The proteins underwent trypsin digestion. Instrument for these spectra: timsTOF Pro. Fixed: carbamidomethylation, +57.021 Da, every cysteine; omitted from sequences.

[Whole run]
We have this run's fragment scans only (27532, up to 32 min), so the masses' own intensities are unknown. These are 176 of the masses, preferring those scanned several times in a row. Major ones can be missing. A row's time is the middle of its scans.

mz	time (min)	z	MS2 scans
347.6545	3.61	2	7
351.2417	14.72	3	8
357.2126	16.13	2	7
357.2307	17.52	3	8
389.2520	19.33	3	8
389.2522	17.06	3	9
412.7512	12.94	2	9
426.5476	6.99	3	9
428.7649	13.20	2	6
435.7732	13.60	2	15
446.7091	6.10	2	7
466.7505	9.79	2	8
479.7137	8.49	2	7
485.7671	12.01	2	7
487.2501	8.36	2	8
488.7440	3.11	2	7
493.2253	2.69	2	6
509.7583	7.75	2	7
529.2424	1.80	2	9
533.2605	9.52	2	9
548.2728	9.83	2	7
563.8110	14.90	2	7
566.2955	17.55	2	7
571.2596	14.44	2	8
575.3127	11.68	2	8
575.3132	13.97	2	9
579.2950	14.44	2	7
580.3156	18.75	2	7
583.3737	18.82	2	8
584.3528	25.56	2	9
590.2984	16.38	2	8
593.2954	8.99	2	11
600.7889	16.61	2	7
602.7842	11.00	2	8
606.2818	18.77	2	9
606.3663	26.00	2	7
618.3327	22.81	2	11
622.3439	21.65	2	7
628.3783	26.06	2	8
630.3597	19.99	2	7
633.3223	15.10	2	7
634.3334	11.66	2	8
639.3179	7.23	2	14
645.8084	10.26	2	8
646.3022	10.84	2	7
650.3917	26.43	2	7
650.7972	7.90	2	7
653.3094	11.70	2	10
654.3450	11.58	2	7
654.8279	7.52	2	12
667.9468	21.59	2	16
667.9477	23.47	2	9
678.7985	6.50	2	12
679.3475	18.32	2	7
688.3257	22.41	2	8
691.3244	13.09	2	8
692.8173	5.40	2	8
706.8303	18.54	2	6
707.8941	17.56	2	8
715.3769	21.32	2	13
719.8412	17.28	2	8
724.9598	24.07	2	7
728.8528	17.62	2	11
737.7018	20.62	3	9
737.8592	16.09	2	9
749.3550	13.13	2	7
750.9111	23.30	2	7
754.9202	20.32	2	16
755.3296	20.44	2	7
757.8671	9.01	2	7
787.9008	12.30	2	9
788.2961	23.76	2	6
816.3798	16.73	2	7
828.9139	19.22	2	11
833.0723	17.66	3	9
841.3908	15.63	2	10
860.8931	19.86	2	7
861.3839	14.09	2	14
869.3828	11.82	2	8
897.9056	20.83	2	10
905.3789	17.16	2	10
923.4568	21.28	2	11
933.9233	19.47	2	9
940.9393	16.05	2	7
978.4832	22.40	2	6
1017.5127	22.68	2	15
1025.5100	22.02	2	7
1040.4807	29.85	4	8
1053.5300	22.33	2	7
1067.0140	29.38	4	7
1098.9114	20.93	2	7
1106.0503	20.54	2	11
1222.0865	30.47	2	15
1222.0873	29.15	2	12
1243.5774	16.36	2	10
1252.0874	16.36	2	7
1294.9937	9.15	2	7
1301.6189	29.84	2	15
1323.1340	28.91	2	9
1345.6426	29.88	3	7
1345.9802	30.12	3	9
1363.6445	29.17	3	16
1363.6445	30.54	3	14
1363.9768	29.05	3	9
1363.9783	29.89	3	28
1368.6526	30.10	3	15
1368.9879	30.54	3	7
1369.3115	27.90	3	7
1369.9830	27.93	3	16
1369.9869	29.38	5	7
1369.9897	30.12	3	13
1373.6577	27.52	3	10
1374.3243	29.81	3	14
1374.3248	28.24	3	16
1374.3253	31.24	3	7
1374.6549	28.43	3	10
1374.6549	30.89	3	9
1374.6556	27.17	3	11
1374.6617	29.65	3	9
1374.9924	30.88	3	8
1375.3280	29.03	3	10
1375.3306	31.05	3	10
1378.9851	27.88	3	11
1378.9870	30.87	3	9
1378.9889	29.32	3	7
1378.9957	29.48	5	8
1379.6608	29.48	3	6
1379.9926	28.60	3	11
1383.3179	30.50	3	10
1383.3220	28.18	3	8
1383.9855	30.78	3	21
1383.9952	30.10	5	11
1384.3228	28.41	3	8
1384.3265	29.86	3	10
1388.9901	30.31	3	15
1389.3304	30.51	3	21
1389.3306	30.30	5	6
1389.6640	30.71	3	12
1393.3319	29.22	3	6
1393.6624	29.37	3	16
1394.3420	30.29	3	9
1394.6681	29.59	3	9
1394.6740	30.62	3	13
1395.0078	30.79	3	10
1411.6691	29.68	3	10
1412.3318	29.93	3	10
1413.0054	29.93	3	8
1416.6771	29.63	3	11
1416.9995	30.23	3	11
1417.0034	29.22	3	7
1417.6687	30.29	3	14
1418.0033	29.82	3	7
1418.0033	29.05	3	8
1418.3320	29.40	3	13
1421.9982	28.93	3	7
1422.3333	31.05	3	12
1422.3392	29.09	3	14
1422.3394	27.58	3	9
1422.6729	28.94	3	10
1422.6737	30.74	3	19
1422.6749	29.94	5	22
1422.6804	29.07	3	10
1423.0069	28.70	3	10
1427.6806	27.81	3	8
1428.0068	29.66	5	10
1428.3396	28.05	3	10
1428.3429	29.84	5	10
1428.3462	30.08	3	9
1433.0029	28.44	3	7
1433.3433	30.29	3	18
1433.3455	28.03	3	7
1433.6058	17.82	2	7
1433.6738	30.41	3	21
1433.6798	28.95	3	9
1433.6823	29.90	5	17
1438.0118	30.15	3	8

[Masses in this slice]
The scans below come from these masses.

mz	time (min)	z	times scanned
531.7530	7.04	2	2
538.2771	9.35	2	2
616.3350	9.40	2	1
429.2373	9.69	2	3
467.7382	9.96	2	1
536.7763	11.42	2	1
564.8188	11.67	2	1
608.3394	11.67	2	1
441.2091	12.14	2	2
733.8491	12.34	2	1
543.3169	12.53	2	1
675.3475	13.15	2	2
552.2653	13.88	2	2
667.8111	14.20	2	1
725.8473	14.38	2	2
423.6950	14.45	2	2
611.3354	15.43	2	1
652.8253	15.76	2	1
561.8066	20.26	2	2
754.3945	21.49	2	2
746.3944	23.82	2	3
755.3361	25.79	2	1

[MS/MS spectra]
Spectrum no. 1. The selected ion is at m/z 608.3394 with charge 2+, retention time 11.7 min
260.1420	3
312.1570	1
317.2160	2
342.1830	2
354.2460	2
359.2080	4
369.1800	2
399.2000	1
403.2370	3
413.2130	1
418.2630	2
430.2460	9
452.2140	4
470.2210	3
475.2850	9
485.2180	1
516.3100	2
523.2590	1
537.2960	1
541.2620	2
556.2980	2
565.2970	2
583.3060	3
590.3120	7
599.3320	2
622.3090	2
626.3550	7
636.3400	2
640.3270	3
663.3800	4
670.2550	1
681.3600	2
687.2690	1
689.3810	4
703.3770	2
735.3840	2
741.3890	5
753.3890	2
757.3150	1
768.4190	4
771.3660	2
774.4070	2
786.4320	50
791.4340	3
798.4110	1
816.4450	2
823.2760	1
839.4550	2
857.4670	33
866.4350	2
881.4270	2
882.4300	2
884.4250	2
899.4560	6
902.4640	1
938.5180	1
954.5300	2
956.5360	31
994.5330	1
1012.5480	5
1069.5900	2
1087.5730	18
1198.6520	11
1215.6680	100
Proposed peptides:
#1 KMVAPVDGTIGK 0.99
Peak identities:
- y3, 317.2160
- y4, 418.2630
- y5, 475.2850
- y6, 590.3120
- y7, 689.3810
- y8, 786.4320
- y9, 857.4670
- y10, 956.5360
- y11, 1087.5730
- b2, 260.1420
- b3, 359.2080
- b4, 430.2460
- b7, 741.3890
- b8, 798.4110
- b9, 899.4560
- b10, 1012.5480
- y8-18, 768.4190
- y9-18, 839.4550
- y10-18, 938.5180
- b3-17, 342.1830
- b4-17, 413.2130
- b9-17, 882.4300
- b10-18, 994.5330
- precursor-18^2+, 599.3320
- precursor, 1215.6680
- internal PVDGT, 470.2210
- internal PVDGTI, 583.3060

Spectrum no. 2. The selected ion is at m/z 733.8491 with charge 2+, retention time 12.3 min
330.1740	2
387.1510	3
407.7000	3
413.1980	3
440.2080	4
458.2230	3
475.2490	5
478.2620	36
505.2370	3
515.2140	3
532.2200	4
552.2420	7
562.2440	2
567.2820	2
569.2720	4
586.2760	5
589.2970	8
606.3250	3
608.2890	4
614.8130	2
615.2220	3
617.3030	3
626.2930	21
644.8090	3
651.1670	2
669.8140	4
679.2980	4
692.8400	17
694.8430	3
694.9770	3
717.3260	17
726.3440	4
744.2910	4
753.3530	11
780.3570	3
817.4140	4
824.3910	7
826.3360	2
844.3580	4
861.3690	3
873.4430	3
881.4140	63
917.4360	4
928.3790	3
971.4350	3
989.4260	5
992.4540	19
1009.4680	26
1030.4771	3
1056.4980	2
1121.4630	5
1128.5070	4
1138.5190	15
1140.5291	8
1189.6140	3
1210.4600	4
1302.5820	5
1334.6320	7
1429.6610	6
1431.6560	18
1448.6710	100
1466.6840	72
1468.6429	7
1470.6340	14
Proposed peptides:
#1 QSLEQGAM[+15.9949]QPSFK 0.99
Peak identities:
- y4, 478.2620
- y5, 606.3250
- y6, 753.3530
- y7, 824.3910
- y8, 881.4140
- y9, 1009.4680
- y9^2+, 505.2370
- y10, 1138.5190
- y11^2+, 626.2930
- y12^2+, 669.8140
- b4, 458.2230
- b5, 586.2760
- b8, 861.3690
- b9, 989.4260
- y5-17, 589.2970
- y8-64, 817.4140
- y9-17, 992.4540
- y11-18^2+, 617.3030
- b4-18, 440.2080
- b12-18, 1302.5820
- precursor, 1466.6840

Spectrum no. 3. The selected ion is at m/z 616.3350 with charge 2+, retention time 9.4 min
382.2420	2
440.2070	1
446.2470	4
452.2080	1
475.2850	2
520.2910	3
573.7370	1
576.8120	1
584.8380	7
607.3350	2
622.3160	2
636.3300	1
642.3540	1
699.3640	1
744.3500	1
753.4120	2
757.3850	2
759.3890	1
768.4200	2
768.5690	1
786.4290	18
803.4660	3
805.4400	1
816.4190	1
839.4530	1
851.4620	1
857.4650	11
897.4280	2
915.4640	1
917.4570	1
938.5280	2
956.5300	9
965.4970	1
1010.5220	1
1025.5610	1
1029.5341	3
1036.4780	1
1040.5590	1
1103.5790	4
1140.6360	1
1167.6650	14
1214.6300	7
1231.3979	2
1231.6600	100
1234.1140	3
Compared with scan 1, the neutral mass is about 15.99 Da heavier. Shared peaks include that scan's y5, y8, y9 and y10. Shifted by that mass: that scan's b4 to 446.2470, b7 to 757.3850, b9 to 915.4640, y11 to 1103.5790.
Proposed peptides:
#1 KM[+15.9949]VAPVDGTIGK 0.99
Peak identities:
- y5, 475.2850
- y8, 786.4290
- y9, 857.4650
- y10, 956.5300
- y11, 1103.5790
- b4, 446.2470
- b6, 642.3540
- b7, 757.3850
- b9, 915.4640
- y8-18, 768.4200
- y9-18, 839.4530
- y10-18, 938.5280
- b4-64, 382.2420
- b9-18, 897.4280
- b10-18, 1010.5220
- precursor-18^2+, 607.3350
- precursor, 1231.6600

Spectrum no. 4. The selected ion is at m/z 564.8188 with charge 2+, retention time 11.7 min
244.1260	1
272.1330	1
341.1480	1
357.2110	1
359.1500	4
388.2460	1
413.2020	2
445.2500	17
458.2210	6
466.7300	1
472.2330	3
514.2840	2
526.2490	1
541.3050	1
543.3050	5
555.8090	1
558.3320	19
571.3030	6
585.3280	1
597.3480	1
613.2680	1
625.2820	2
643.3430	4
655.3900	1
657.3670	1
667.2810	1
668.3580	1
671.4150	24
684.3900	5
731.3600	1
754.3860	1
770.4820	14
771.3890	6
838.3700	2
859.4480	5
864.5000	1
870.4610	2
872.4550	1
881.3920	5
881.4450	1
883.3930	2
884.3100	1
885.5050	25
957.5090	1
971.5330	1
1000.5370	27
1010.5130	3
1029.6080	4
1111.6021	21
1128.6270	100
Proposed peptides:
#1 KDDVIIGVNR 0.99
Peak identities:
- y4, 445.2500
- y5, 558.3320
- y6, 671.4150
- y7, 770.4820
- y8, 885.5050
- y9, 1000.5370
- b2, 244.1260
- b3, 359.1500
- b4, 458.2210
- b5, 571.3030
- b6, 684.3900
- y2-17, 272.1330
- y5-17, 541.3050
- b3-18, 341.1480
- precursor-18^2+, 555.8090
- precursor, 1128.6270

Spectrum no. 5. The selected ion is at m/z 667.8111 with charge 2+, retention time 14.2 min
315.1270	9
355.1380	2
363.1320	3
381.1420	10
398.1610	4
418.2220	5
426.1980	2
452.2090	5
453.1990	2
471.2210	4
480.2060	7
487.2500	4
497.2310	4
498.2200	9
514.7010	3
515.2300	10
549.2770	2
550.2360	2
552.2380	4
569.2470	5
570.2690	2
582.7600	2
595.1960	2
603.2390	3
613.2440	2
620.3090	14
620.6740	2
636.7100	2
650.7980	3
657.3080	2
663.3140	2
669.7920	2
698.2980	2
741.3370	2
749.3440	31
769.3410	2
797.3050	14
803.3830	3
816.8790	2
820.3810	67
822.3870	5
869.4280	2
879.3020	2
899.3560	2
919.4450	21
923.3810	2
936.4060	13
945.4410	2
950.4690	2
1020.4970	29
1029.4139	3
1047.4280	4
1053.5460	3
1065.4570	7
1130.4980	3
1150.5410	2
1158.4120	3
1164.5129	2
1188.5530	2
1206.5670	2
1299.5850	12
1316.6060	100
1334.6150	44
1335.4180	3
Proposed peptides:
#1 QGETVAEAMEAAK 0.99
Peak identities:
- y4, 418.2220
- y5, 549.2770
- y6, 620.3090
- y7, 749.3440
- y8, 820.3810
- y9, 919.4450
- y10, 1020.4970
- y12, 1206.5670
- b3, 315.1270
- y12-18, 1188.5530
- b4-18, 398.1610
- b5-18, 497.2310
- b5-17, 498.2200
- b6-17, 569.2470
- b7-17, 698.2980
- b8-17, 769.3410
- b10-17, 1029.4139
- precursor, 1334.6150

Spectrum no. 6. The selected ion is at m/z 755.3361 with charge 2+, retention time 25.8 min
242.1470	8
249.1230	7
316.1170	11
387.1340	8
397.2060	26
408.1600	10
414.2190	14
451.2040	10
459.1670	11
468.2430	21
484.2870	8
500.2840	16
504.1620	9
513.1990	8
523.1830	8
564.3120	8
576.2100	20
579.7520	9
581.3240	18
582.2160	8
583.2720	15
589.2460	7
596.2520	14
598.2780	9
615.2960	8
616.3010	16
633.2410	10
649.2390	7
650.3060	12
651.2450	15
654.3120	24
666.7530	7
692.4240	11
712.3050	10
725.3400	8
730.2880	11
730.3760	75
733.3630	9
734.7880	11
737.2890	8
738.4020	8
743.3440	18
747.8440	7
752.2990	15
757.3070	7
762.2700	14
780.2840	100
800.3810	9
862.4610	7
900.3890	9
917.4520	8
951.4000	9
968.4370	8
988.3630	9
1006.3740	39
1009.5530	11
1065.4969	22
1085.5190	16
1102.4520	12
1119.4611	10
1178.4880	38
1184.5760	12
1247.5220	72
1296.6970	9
Proposed peptides:
#1 EFMDAGEPEIGAIM 0.90
Peak identities:
- y7, 730.3760
- b3, 408.1600
- b4, 523.1830
- b6, 651.2450
- b7, 780.2840
- b9, 1006.3740
- b10, 1119.4611
- b12, 1247.5220
- b5-18, 576.2100
- b7-18, 762.2700
- b9-18, 988.3630
- a2, 249.1230
- internal IGA, 242.1470
- internal PEIG, 397.2060
- internal PEIGA, 468.2430
- internal PEIGAI, 581.3240

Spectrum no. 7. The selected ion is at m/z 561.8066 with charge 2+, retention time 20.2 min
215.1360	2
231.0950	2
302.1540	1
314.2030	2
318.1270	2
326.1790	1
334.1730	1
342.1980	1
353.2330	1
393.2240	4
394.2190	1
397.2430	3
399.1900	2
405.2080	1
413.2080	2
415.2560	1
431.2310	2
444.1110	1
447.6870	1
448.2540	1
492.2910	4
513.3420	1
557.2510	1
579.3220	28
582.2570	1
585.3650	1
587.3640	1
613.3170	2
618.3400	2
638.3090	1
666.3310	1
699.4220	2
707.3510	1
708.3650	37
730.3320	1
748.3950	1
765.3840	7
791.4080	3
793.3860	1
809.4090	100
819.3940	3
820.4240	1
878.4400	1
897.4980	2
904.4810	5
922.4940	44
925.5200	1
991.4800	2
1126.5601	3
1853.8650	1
Proposed peptides:
#1 SLITESVFAR 0.99
Peak identities:
- y3, 393.2240
- y4, 492.2910
- y5, 579.3220
- y6, 708.3650
- y7, 809.4090
- y7^2+, 405.2080
- y8, 922.4940
- b3, 314.2030
- b4, 415.2560
- y7-18, 791.4080
- y8-18, 904.4810
- b4-18, 397.2430
- b6-18, 613.3170
- internal IT, 215.1360
- internal TE, 231.0950
- internal TES, 318.1270
- internal SVF, 334.1730

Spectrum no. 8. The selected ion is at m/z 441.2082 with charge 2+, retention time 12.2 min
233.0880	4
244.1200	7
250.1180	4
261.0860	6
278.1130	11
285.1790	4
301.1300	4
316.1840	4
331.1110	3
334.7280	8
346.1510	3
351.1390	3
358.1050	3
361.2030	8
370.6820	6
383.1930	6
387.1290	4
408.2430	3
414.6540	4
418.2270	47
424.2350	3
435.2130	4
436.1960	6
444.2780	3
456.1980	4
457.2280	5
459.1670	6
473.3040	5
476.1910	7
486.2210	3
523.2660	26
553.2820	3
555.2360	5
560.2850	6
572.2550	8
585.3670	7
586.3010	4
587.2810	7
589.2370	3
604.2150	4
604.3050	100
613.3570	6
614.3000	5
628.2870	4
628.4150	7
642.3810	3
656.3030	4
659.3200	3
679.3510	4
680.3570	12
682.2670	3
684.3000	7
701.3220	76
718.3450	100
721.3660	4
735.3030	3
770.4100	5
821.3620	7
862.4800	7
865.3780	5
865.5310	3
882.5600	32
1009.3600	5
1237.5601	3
Proposed peptides:
#1 YNWGVDK 0.99
Peak identities:
- y3, 361.2030
- y4, 418.2270
- y5, 604.3050
- y6, 718.3450
- b2, 278.1130
- b6, 735.3030
- y5-18, 586.3010
- y5-17, 587.2810
- y6-17, 701.3220
- b2-17, 261.0860
- a2, 250.1180
- a3, 436.1960

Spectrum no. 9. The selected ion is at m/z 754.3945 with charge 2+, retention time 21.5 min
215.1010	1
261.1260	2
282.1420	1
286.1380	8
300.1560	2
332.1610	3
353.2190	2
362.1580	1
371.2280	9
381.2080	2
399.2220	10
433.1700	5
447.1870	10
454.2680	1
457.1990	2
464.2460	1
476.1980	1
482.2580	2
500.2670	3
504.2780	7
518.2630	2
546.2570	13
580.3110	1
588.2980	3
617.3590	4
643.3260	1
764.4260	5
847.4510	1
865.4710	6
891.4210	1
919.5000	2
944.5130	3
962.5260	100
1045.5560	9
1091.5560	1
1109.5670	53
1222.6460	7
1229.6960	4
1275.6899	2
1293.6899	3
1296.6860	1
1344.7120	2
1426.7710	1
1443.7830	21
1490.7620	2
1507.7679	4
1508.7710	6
Proposed peptides:
#1 VDAIM[+15.9949]PTFIETVR 0.99
Peak identities:
- y4, 504.2780
- y5, 617.3590
- y6, 764.4260
- y7, 865.4710
- y8, 962.5260
- y9, 1109.5670
- y10, 1222.6460
- y11, 1293.6899
- b2, 215.1010
- b3, 286.1380
- b4, 399.2220
- b5, 546.2570
- b8, 891.4210
- y8-18, 944.5130
- y9-64, 1045.5560
- y9-18, 1091.5560
- y12-64, 1344.7120
- b4-18, 381.2080
- b5-64, 482.2580
- a4, 371.2280
- a5, 518.2630
- precursor, 1507.7679
- internal IM[+15.9949], 261.1260
- internal DAI, 300.1560
- internal AIM[+15.9949], 332.1610
- internal DAIM[+15.9949], 447.1870
- internal PTFIE, 588.2980
- precursor isotope, 1508.7710

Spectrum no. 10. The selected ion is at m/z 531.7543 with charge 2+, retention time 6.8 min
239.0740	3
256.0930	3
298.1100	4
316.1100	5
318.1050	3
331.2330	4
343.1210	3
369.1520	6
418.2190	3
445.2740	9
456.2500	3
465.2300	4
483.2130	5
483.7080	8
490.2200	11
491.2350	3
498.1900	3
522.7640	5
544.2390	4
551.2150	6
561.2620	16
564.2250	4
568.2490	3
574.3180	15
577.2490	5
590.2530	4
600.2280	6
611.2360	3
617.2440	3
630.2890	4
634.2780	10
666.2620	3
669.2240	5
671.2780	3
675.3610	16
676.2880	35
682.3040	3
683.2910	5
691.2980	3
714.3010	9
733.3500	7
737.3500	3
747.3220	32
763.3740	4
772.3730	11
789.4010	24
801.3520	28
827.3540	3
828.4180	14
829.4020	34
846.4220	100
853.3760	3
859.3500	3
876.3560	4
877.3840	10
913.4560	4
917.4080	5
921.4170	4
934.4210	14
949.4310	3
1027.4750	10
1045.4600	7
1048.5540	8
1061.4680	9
Proposed peptides:
#1 DTGNTENIAK 0.99
Peak identities:
- y3, 331.2330
- y4, 445.2740
- y5, 574.3180
- y6, 675.3610
- y7, 789.4010
- y8, 846.4220
- y7-17, 772.3730
- y8-18, 828.4180
- y8-17, 829.4020
- y9-18^2+, 465.2300
- b3-18, 256.0930
- b6-18, 600.2280
- b8-18, 827.3540

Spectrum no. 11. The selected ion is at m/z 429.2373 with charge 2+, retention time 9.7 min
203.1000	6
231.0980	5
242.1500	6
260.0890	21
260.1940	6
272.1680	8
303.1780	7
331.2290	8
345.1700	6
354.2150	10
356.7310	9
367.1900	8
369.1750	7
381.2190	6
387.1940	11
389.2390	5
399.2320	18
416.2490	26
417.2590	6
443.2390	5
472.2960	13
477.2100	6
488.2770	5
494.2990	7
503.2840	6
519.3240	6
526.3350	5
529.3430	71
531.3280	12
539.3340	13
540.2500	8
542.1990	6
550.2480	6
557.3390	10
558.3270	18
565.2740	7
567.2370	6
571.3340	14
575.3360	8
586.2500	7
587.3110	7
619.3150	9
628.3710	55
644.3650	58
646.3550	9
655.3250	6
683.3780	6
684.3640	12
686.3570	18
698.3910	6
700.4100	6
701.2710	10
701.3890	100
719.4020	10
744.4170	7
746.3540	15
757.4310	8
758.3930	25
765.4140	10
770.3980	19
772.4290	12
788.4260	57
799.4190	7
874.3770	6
Proposed peptides: unidentified

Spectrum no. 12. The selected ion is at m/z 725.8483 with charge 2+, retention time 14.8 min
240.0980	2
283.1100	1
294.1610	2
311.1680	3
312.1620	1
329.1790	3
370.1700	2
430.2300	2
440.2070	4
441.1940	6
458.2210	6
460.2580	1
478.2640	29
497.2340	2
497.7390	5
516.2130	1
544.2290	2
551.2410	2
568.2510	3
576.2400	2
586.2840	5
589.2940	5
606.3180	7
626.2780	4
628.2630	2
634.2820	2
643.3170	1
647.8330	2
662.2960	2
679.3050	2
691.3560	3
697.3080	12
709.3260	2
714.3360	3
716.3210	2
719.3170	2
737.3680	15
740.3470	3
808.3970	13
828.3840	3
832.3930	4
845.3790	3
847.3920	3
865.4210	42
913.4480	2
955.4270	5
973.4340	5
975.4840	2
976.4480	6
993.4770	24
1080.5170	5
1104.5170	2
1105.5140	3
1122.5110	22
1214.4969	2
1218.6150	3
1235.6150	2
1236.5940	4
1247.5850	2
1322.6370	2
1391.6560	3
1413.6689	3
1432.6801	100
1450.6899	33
Compared with scan 2, this peptide measures about 16.00 Da lighter. Shared peaks include scan 2's b4, b5, y4 and y5. Moved by the same mass: that scan's b8 to 845.3790, b9 to 973.4340, y6 to 737.3680, y7 to 808.3970, y8 to 865.4210.
Proposed peptides:
#1 QSLEQGAMQPSFK 0.99
Peak identities:
- y4, 478.2640
- y5, 606.3180
- y6, 737.3680
- y7, 808.3970
- y8, 865.4210
- y9, 993.4770
- y10, 1122.5110
- y11, 1235.6150
- y12, 1322.6370
- b3, 329.1790
- b4, 458.2210
- b5, 586.2840
- b7, 714.3360
- b8, 845.3790
- b9, 973.4340
- y4-18, 460.2580
- y5-17, 589.2940
- y9-18, 975.4840
- y9-17, 976.4480
- y10-18, 1104.5170
- y10-17, 1105.5140
- b3-18, 311.1680
- b4-18, 440.2070
- b4-17, 441.1940
- b6-17, 626.2780
- b7-17, 697.3080
- b9-18, 955.4270
- a4, 430.2300
- precursor, 1450.6899

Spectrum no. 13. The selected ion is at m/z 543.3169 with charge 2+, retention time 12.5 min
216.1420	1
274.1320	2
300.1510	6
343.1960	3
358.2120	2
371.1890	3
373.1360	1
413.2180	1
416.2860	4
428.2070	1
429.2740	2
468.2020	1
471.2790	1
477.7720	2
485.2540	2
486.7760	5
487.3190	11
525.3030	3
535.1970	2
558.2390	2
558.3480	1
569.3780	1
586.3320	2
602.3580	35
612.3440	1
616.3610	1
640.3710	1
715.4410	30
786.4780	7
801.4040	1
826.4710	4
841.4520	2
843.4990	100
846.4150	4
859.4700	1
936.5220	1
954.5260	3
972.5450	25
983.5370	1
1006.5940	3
Proposed peptides:
#1 LEGAIDALKR 0.99
Peak identities:
- y5, 602.3580
- y6, 715.4410
- y7, 786.4780
- y8, 843.4990
- y9, 972.5450
- y9^2+, 486.7760
- b3, 300.1510
- b4, 371.1890
- y8-17, 826.4710
- y9-18, 954.5260
- y9-18^2+, 477.7720
- a4, 343.1960

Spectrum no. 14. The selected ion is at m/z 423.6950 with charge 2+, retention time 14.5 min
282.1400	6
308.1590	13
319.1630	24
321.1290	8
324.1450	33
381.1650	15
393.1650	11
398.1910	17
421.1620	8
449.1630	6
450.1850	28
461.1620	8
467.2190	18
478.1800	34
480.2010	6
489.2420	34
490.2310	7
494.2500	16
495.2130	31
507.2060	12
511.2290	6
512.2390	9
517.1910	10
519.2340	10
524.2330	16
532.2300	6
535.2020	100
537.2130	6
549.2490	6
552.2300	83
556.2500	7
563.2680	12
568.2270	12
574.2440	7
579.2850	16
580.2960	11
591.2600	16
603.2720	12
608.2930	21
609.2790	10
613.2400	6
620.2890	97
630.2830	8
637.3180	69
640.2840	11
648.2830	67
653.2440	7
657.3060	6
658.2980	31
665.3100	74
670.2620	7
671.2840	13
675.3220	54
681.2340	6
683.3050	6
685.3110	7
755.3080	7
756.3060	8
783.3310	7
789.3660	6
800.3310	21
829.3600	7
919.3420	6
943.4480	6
Proposed peptides:
#1 GNWHGLY 0.99
Peak identities:
- y4, 489.2420
- y5, 675.3220
- y6, 789.3660
- b4, 495.2130
- b5, 552.2300
- b6, 665.3100
- b4-17, 478.1800
- b5-17, 535.2020
- b6-17, 648.2830
- a5, 524.2330
- a6, 637.3180
- internal WHG, 381.1650
- internal WHGL, 494.2500

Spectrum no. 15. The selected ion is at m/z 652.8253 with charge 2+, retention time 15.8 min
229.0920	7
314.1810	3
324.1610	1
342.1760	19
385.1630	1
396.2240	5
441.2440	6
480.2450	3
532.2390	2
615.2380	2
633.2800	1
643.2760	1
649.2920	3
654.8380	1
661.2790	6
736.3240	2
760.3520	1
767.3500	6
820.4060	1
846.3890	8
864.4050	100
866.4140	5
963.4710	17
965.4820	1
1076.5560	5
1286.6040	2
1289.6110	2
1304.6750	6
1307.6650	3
Proposed peptides:
#1 NNLVPGTEFEGK 0.90
Peak identities:
- y4, 480.2450
- y7, 767.3500
- y8, 864.4050
- y9, 963.4710
- y10, 1076.5560
- b2, 229.0920
- b3, 342.1760
- b4, 441.2440
- y8-18, 846.3890
- b3-18, 324.1610
- a3, 314.1810
- internal PGTEF, 532.2390
- internal PGTEFE, 661.2790

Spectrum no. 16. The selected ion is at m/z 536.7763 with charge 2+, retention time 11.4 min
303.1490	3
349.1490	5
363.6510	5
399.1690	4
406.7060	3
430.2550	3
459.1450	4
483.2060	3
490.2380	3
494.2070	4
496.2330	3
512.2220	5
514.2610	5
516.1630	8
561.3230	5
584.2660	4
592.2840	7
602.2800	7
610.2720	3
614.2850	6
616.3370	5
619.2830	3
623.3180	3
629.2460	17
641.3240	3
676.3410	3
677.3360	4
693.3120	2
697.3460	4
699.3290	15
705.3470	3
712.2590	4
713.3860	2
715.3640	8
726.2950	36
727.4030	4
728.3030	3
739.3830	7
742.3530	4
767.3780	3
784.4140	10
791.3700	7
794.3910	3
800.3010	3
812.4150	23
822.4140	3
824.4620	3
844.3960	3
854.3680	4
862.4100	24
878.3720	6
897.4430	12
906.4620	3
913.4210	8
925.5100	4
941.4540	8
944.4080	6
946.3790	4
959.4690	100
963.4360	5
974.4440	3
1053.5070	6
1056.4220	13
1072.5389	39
Proposed peptides:
#1 LPADDKTAIE 0.99
Peak identities:
- y5, 561.3230
- y6, 676.3410
- y7, 791.3700
- y8, 862.4100
- y9, 959.4690
- b8, 812.4150
- b8^2+, 406.7060
- b9, 925.5100
- y8-18, 844.3960
- y9-18, 941.4540
- b8-18, 794.3910
- a8, 784.4140

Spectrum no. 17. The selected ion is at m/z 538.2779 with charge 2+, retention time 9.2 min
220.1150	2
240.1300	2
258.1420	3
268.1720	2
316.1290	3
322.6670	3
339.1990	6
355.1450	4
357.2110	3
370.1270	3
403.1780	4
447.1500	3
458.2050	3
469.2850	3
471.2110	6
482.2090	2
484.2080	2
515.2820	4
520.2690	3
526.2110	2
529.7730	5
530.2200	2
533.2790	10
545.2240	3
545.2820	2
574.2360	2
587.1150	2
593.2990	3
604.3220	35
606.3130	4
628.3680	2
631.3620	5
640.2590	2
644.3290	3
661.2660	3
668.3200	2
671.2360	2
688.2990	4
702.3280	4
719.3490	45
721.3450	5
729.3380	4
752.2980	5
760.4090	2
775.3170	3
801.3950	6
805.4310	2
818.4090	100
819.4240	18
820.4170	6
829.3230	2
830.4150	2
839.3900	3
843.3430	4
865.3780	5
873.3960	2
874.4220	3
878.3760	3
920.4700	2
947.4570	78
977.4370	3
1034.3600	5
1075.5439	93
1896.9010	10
Proposed peptides:
#1 KEVDAIMNR 0.99
Peak identities:
- y4, 533.2790
- y5, 604.3220
- y6, 719.3490
- y7, 818.4090
- y8, 947.4570
- b2, 258.1420
- b3, 357.2110
- y3-17, 403.1780
- y6-17, 702.3280
- y7-17, 801.3950
- b2-18, 240.1300
- b3-18, 339.1990
- precursor-17^2+, 529.7730
- precursor, 1075.5439

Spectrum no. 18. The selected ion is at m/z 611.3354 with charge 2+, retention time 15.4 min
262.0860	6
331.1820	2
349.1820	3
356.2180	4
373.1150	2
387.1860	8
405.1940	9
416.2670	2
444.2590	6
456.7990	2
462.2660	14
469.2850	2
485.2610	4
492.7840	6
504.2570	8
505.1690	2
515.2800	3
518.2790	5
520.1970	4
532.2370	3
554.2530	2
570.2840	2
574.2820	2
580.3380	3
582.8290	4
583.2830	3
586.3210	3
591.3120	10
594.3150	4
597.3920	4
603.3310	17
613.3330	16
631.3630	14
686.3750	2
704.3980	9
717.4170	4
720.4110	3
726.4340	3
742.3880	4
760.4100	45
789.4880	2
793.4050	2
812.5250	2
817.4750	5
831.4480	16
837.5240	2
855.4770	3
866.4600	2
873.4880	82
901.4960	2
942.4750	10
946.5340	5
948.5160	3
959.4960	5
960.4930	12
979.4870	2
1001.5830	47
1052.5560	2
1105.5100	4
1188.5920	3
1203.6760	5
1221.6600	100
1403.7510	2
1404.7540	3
Proposed peptides:
#1 GYKIELIEEK 0.99
Peak identities:
- y3, 405.1940
- y4, 518.2790
- y5, 631.3630
- y6, 760.4100
- y7, 873.4880
- y8, 1001.5830
- y9^2+, 582.8290
- b3, 349.1820
- b4, 462.2660
- b5, 591.3120
- b6, 704.3980
- b7, 817.4750
- b8, 946.5340
- y3-18, 387.1860
- y6-18, 742.3880
- y7-18, 855.4770
- y8-17^2+, 492.7840
- b3-18, 331.1820
- b4-18, 444.2590
- b5-17, 574.2820
- b6-18, 686.3750
- a7, 789.4880
- precursor, 1221.6600
- internal IEL, 356.2180
- internal ELIE, 485.2610

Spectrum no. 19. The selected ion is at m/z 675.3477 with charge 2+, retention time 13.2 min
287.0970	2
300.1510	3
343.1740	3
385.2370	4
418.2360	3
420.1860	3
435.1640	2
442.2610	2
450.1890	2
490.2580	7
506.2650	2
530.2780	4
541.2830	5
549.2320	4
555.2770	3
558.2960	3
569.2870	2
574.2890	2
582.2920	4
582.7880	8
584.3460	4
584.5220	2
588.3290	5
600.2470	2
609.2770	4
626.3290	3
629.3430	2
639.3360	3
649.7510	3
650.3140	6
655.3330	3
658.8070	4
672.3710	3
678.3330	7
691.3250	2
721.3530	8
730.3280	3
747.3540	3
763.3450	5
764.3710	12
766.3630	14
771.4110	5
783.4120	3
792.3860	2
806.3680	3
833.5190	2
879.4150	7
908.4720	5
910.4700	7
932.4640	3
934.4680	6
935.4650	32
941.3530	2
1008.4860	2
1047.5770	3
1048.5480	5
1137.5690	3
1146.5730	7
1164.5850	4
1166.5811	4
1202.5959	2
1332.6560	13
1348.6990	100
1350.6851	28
Proposed peptides:
#1 ALDAAHAAAPAWGK 0.90
Peak identities:
- y5, 558.2960
- y6, 629.3430
- y8, 771.4110
- y9, 908.4720
- y10^2+, 490.2580
- b3, 300.1510
- b7, 650.3140
- b8, 721.3530
- b9, 792.3860
- b12, 1146.5730
- y5-17, 541.2830
- y12-18^2+, 574.2890

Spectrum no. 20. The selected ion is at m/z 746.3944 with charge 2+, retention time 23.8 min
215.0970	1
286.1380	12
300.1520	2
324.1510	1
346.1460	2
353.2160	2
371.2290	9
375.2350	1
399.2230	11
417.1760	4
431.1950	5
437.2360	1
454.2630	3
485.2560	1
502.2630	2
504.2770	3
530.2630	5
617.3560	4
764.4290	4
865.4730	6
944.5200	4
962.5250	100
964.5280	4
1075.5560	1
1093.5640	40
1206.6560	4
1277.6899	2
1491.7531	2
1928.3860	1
Compared with scan 9, this peptide measures about 16.00 Da lighter. Recurring here: that scan's b3, b4, y4, y5, y6, y7 and y8. Shifted by that mass: that scan's b5 to 530.2630, y9 to 1093.5640, y10 to 1206.6560, y11 to 1277.6899.
Proposed peptides:
#1 VDAIMPTFIETVR 0.99
Peak identities:
- y3, 375.2350
- y4, 504.2770
- y5, 617.3560
- y6, 764.4290
- y7, 865.4730
- y8, 962.5250
- y9, 1093.5640
- y10, 1206.6560
- y11, 1277.6899
- b3, 286.1380
- b4, 399.2230
- b5, 530.2630
- y8-18, 944.5200
- y9-18, 1075.5560
- a4, 371.2290
- internal DAI, 300.1520
- internal DAIM, 431.1950

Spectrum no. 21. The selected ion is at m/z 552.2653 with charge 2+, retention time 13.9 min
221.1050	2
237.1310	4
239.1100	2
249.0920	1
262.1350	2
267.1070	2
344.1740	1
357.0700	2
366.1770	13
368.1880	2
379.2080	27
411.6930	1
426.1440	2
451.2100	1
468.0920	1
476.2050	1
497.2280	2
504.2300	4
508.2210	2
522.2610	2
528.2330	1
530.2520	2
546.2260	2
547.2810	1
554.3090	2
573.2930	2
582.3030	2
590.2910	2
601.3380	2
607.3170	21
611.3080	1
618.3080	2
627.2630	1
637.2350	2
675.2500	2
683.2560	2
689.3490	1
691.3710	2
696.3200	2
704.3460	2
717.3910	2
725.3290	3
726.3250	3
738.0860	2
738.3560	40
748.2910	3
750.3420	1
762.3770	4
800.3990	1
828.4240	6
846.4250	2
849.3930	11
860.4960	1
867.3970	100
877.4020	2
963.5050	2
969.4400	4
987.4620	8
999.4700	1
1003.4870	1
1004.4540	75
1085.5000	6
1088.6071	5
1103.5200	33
Proposed peptides:
#1 VHEMLDGFR 0.99
Peak identities:
- y3, 379.2080
- y5, 607.3170
- y6, 738.3560
- y7, 867.3970
- y8, 1004.4540
- b2, 237.1310
- b3, 366.1770
- b6, 725.3290
- y4-17^2+, 239.1100
- y5-17, 590.2910
- y7-18, 849.3930
- precursor, 1103.5200
- internal HE, 267.1070

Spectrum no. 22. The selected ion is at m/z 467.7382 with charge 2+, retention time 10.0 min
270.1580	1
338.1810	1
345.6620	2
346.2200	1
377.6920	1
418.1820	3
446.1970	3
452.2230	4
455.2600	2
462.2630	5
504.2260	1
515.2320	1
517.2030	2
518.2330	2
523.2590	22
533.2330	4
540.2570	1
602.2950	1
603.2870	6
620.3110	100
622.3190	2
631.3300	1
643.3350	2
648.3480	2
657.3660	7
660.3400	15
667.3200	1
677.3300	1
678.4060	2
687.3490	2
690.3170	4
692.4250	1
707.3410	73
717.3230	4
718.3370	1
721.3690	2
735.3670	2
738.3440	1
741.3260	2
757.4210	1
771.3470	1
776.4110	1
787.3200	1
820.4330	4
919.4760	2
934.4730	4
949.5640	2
Proposed peptides:
#1 GGISPANYR 0.99
Peak identities:
- y2, 338.1810
- y3, 452.2230
- y4, 523.2590
- y5, 620.3110
- y6, 707.3410
- y7, 820.4330
- y5-17, 603.2870
- y6-17, 690.3170
- y6-17^2+, 345.6620
- precursor, 934.4730

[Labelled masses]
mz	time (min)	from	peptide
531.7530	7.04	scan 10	DTGNTENIAK
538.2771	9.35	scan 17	KEVDAIMNR
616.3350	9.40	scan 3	KM[+15.9949]VAPVDGTIGK
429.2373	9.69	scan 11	unknown
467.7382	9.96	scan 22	GGISPANYR
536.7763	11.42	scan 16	LPADDKTAIE
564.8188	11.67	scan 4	KDDVIIGVNR
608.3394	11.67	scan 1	KMVAPVDGTIGK
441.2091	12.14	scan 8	YNWGVDK
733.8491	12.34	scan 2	QSLEQGAM[+15.9949]QPSFK
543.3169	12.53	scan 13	LEGAIDALKR
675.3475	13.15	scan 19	ALDAAHAAAPAWGK
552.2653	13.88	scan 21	VHEMLDGFR
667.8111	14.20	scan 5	QGETVAEAMEAAK
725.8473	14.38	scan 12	QSLEQGAMQPSFK
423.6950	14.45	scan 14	GNWHGLY
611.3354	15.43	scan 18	GYKIELIEEK
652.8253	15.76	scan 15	NNLVPGTEFEGK
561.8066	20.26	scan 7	SLITESVFAR
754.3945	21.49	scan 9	VDAIM[+15.9949]PTFIETVR
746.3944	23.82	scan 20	VDAIMPTFIETVR
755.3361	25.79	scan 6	EFMDAGEPEIGAIM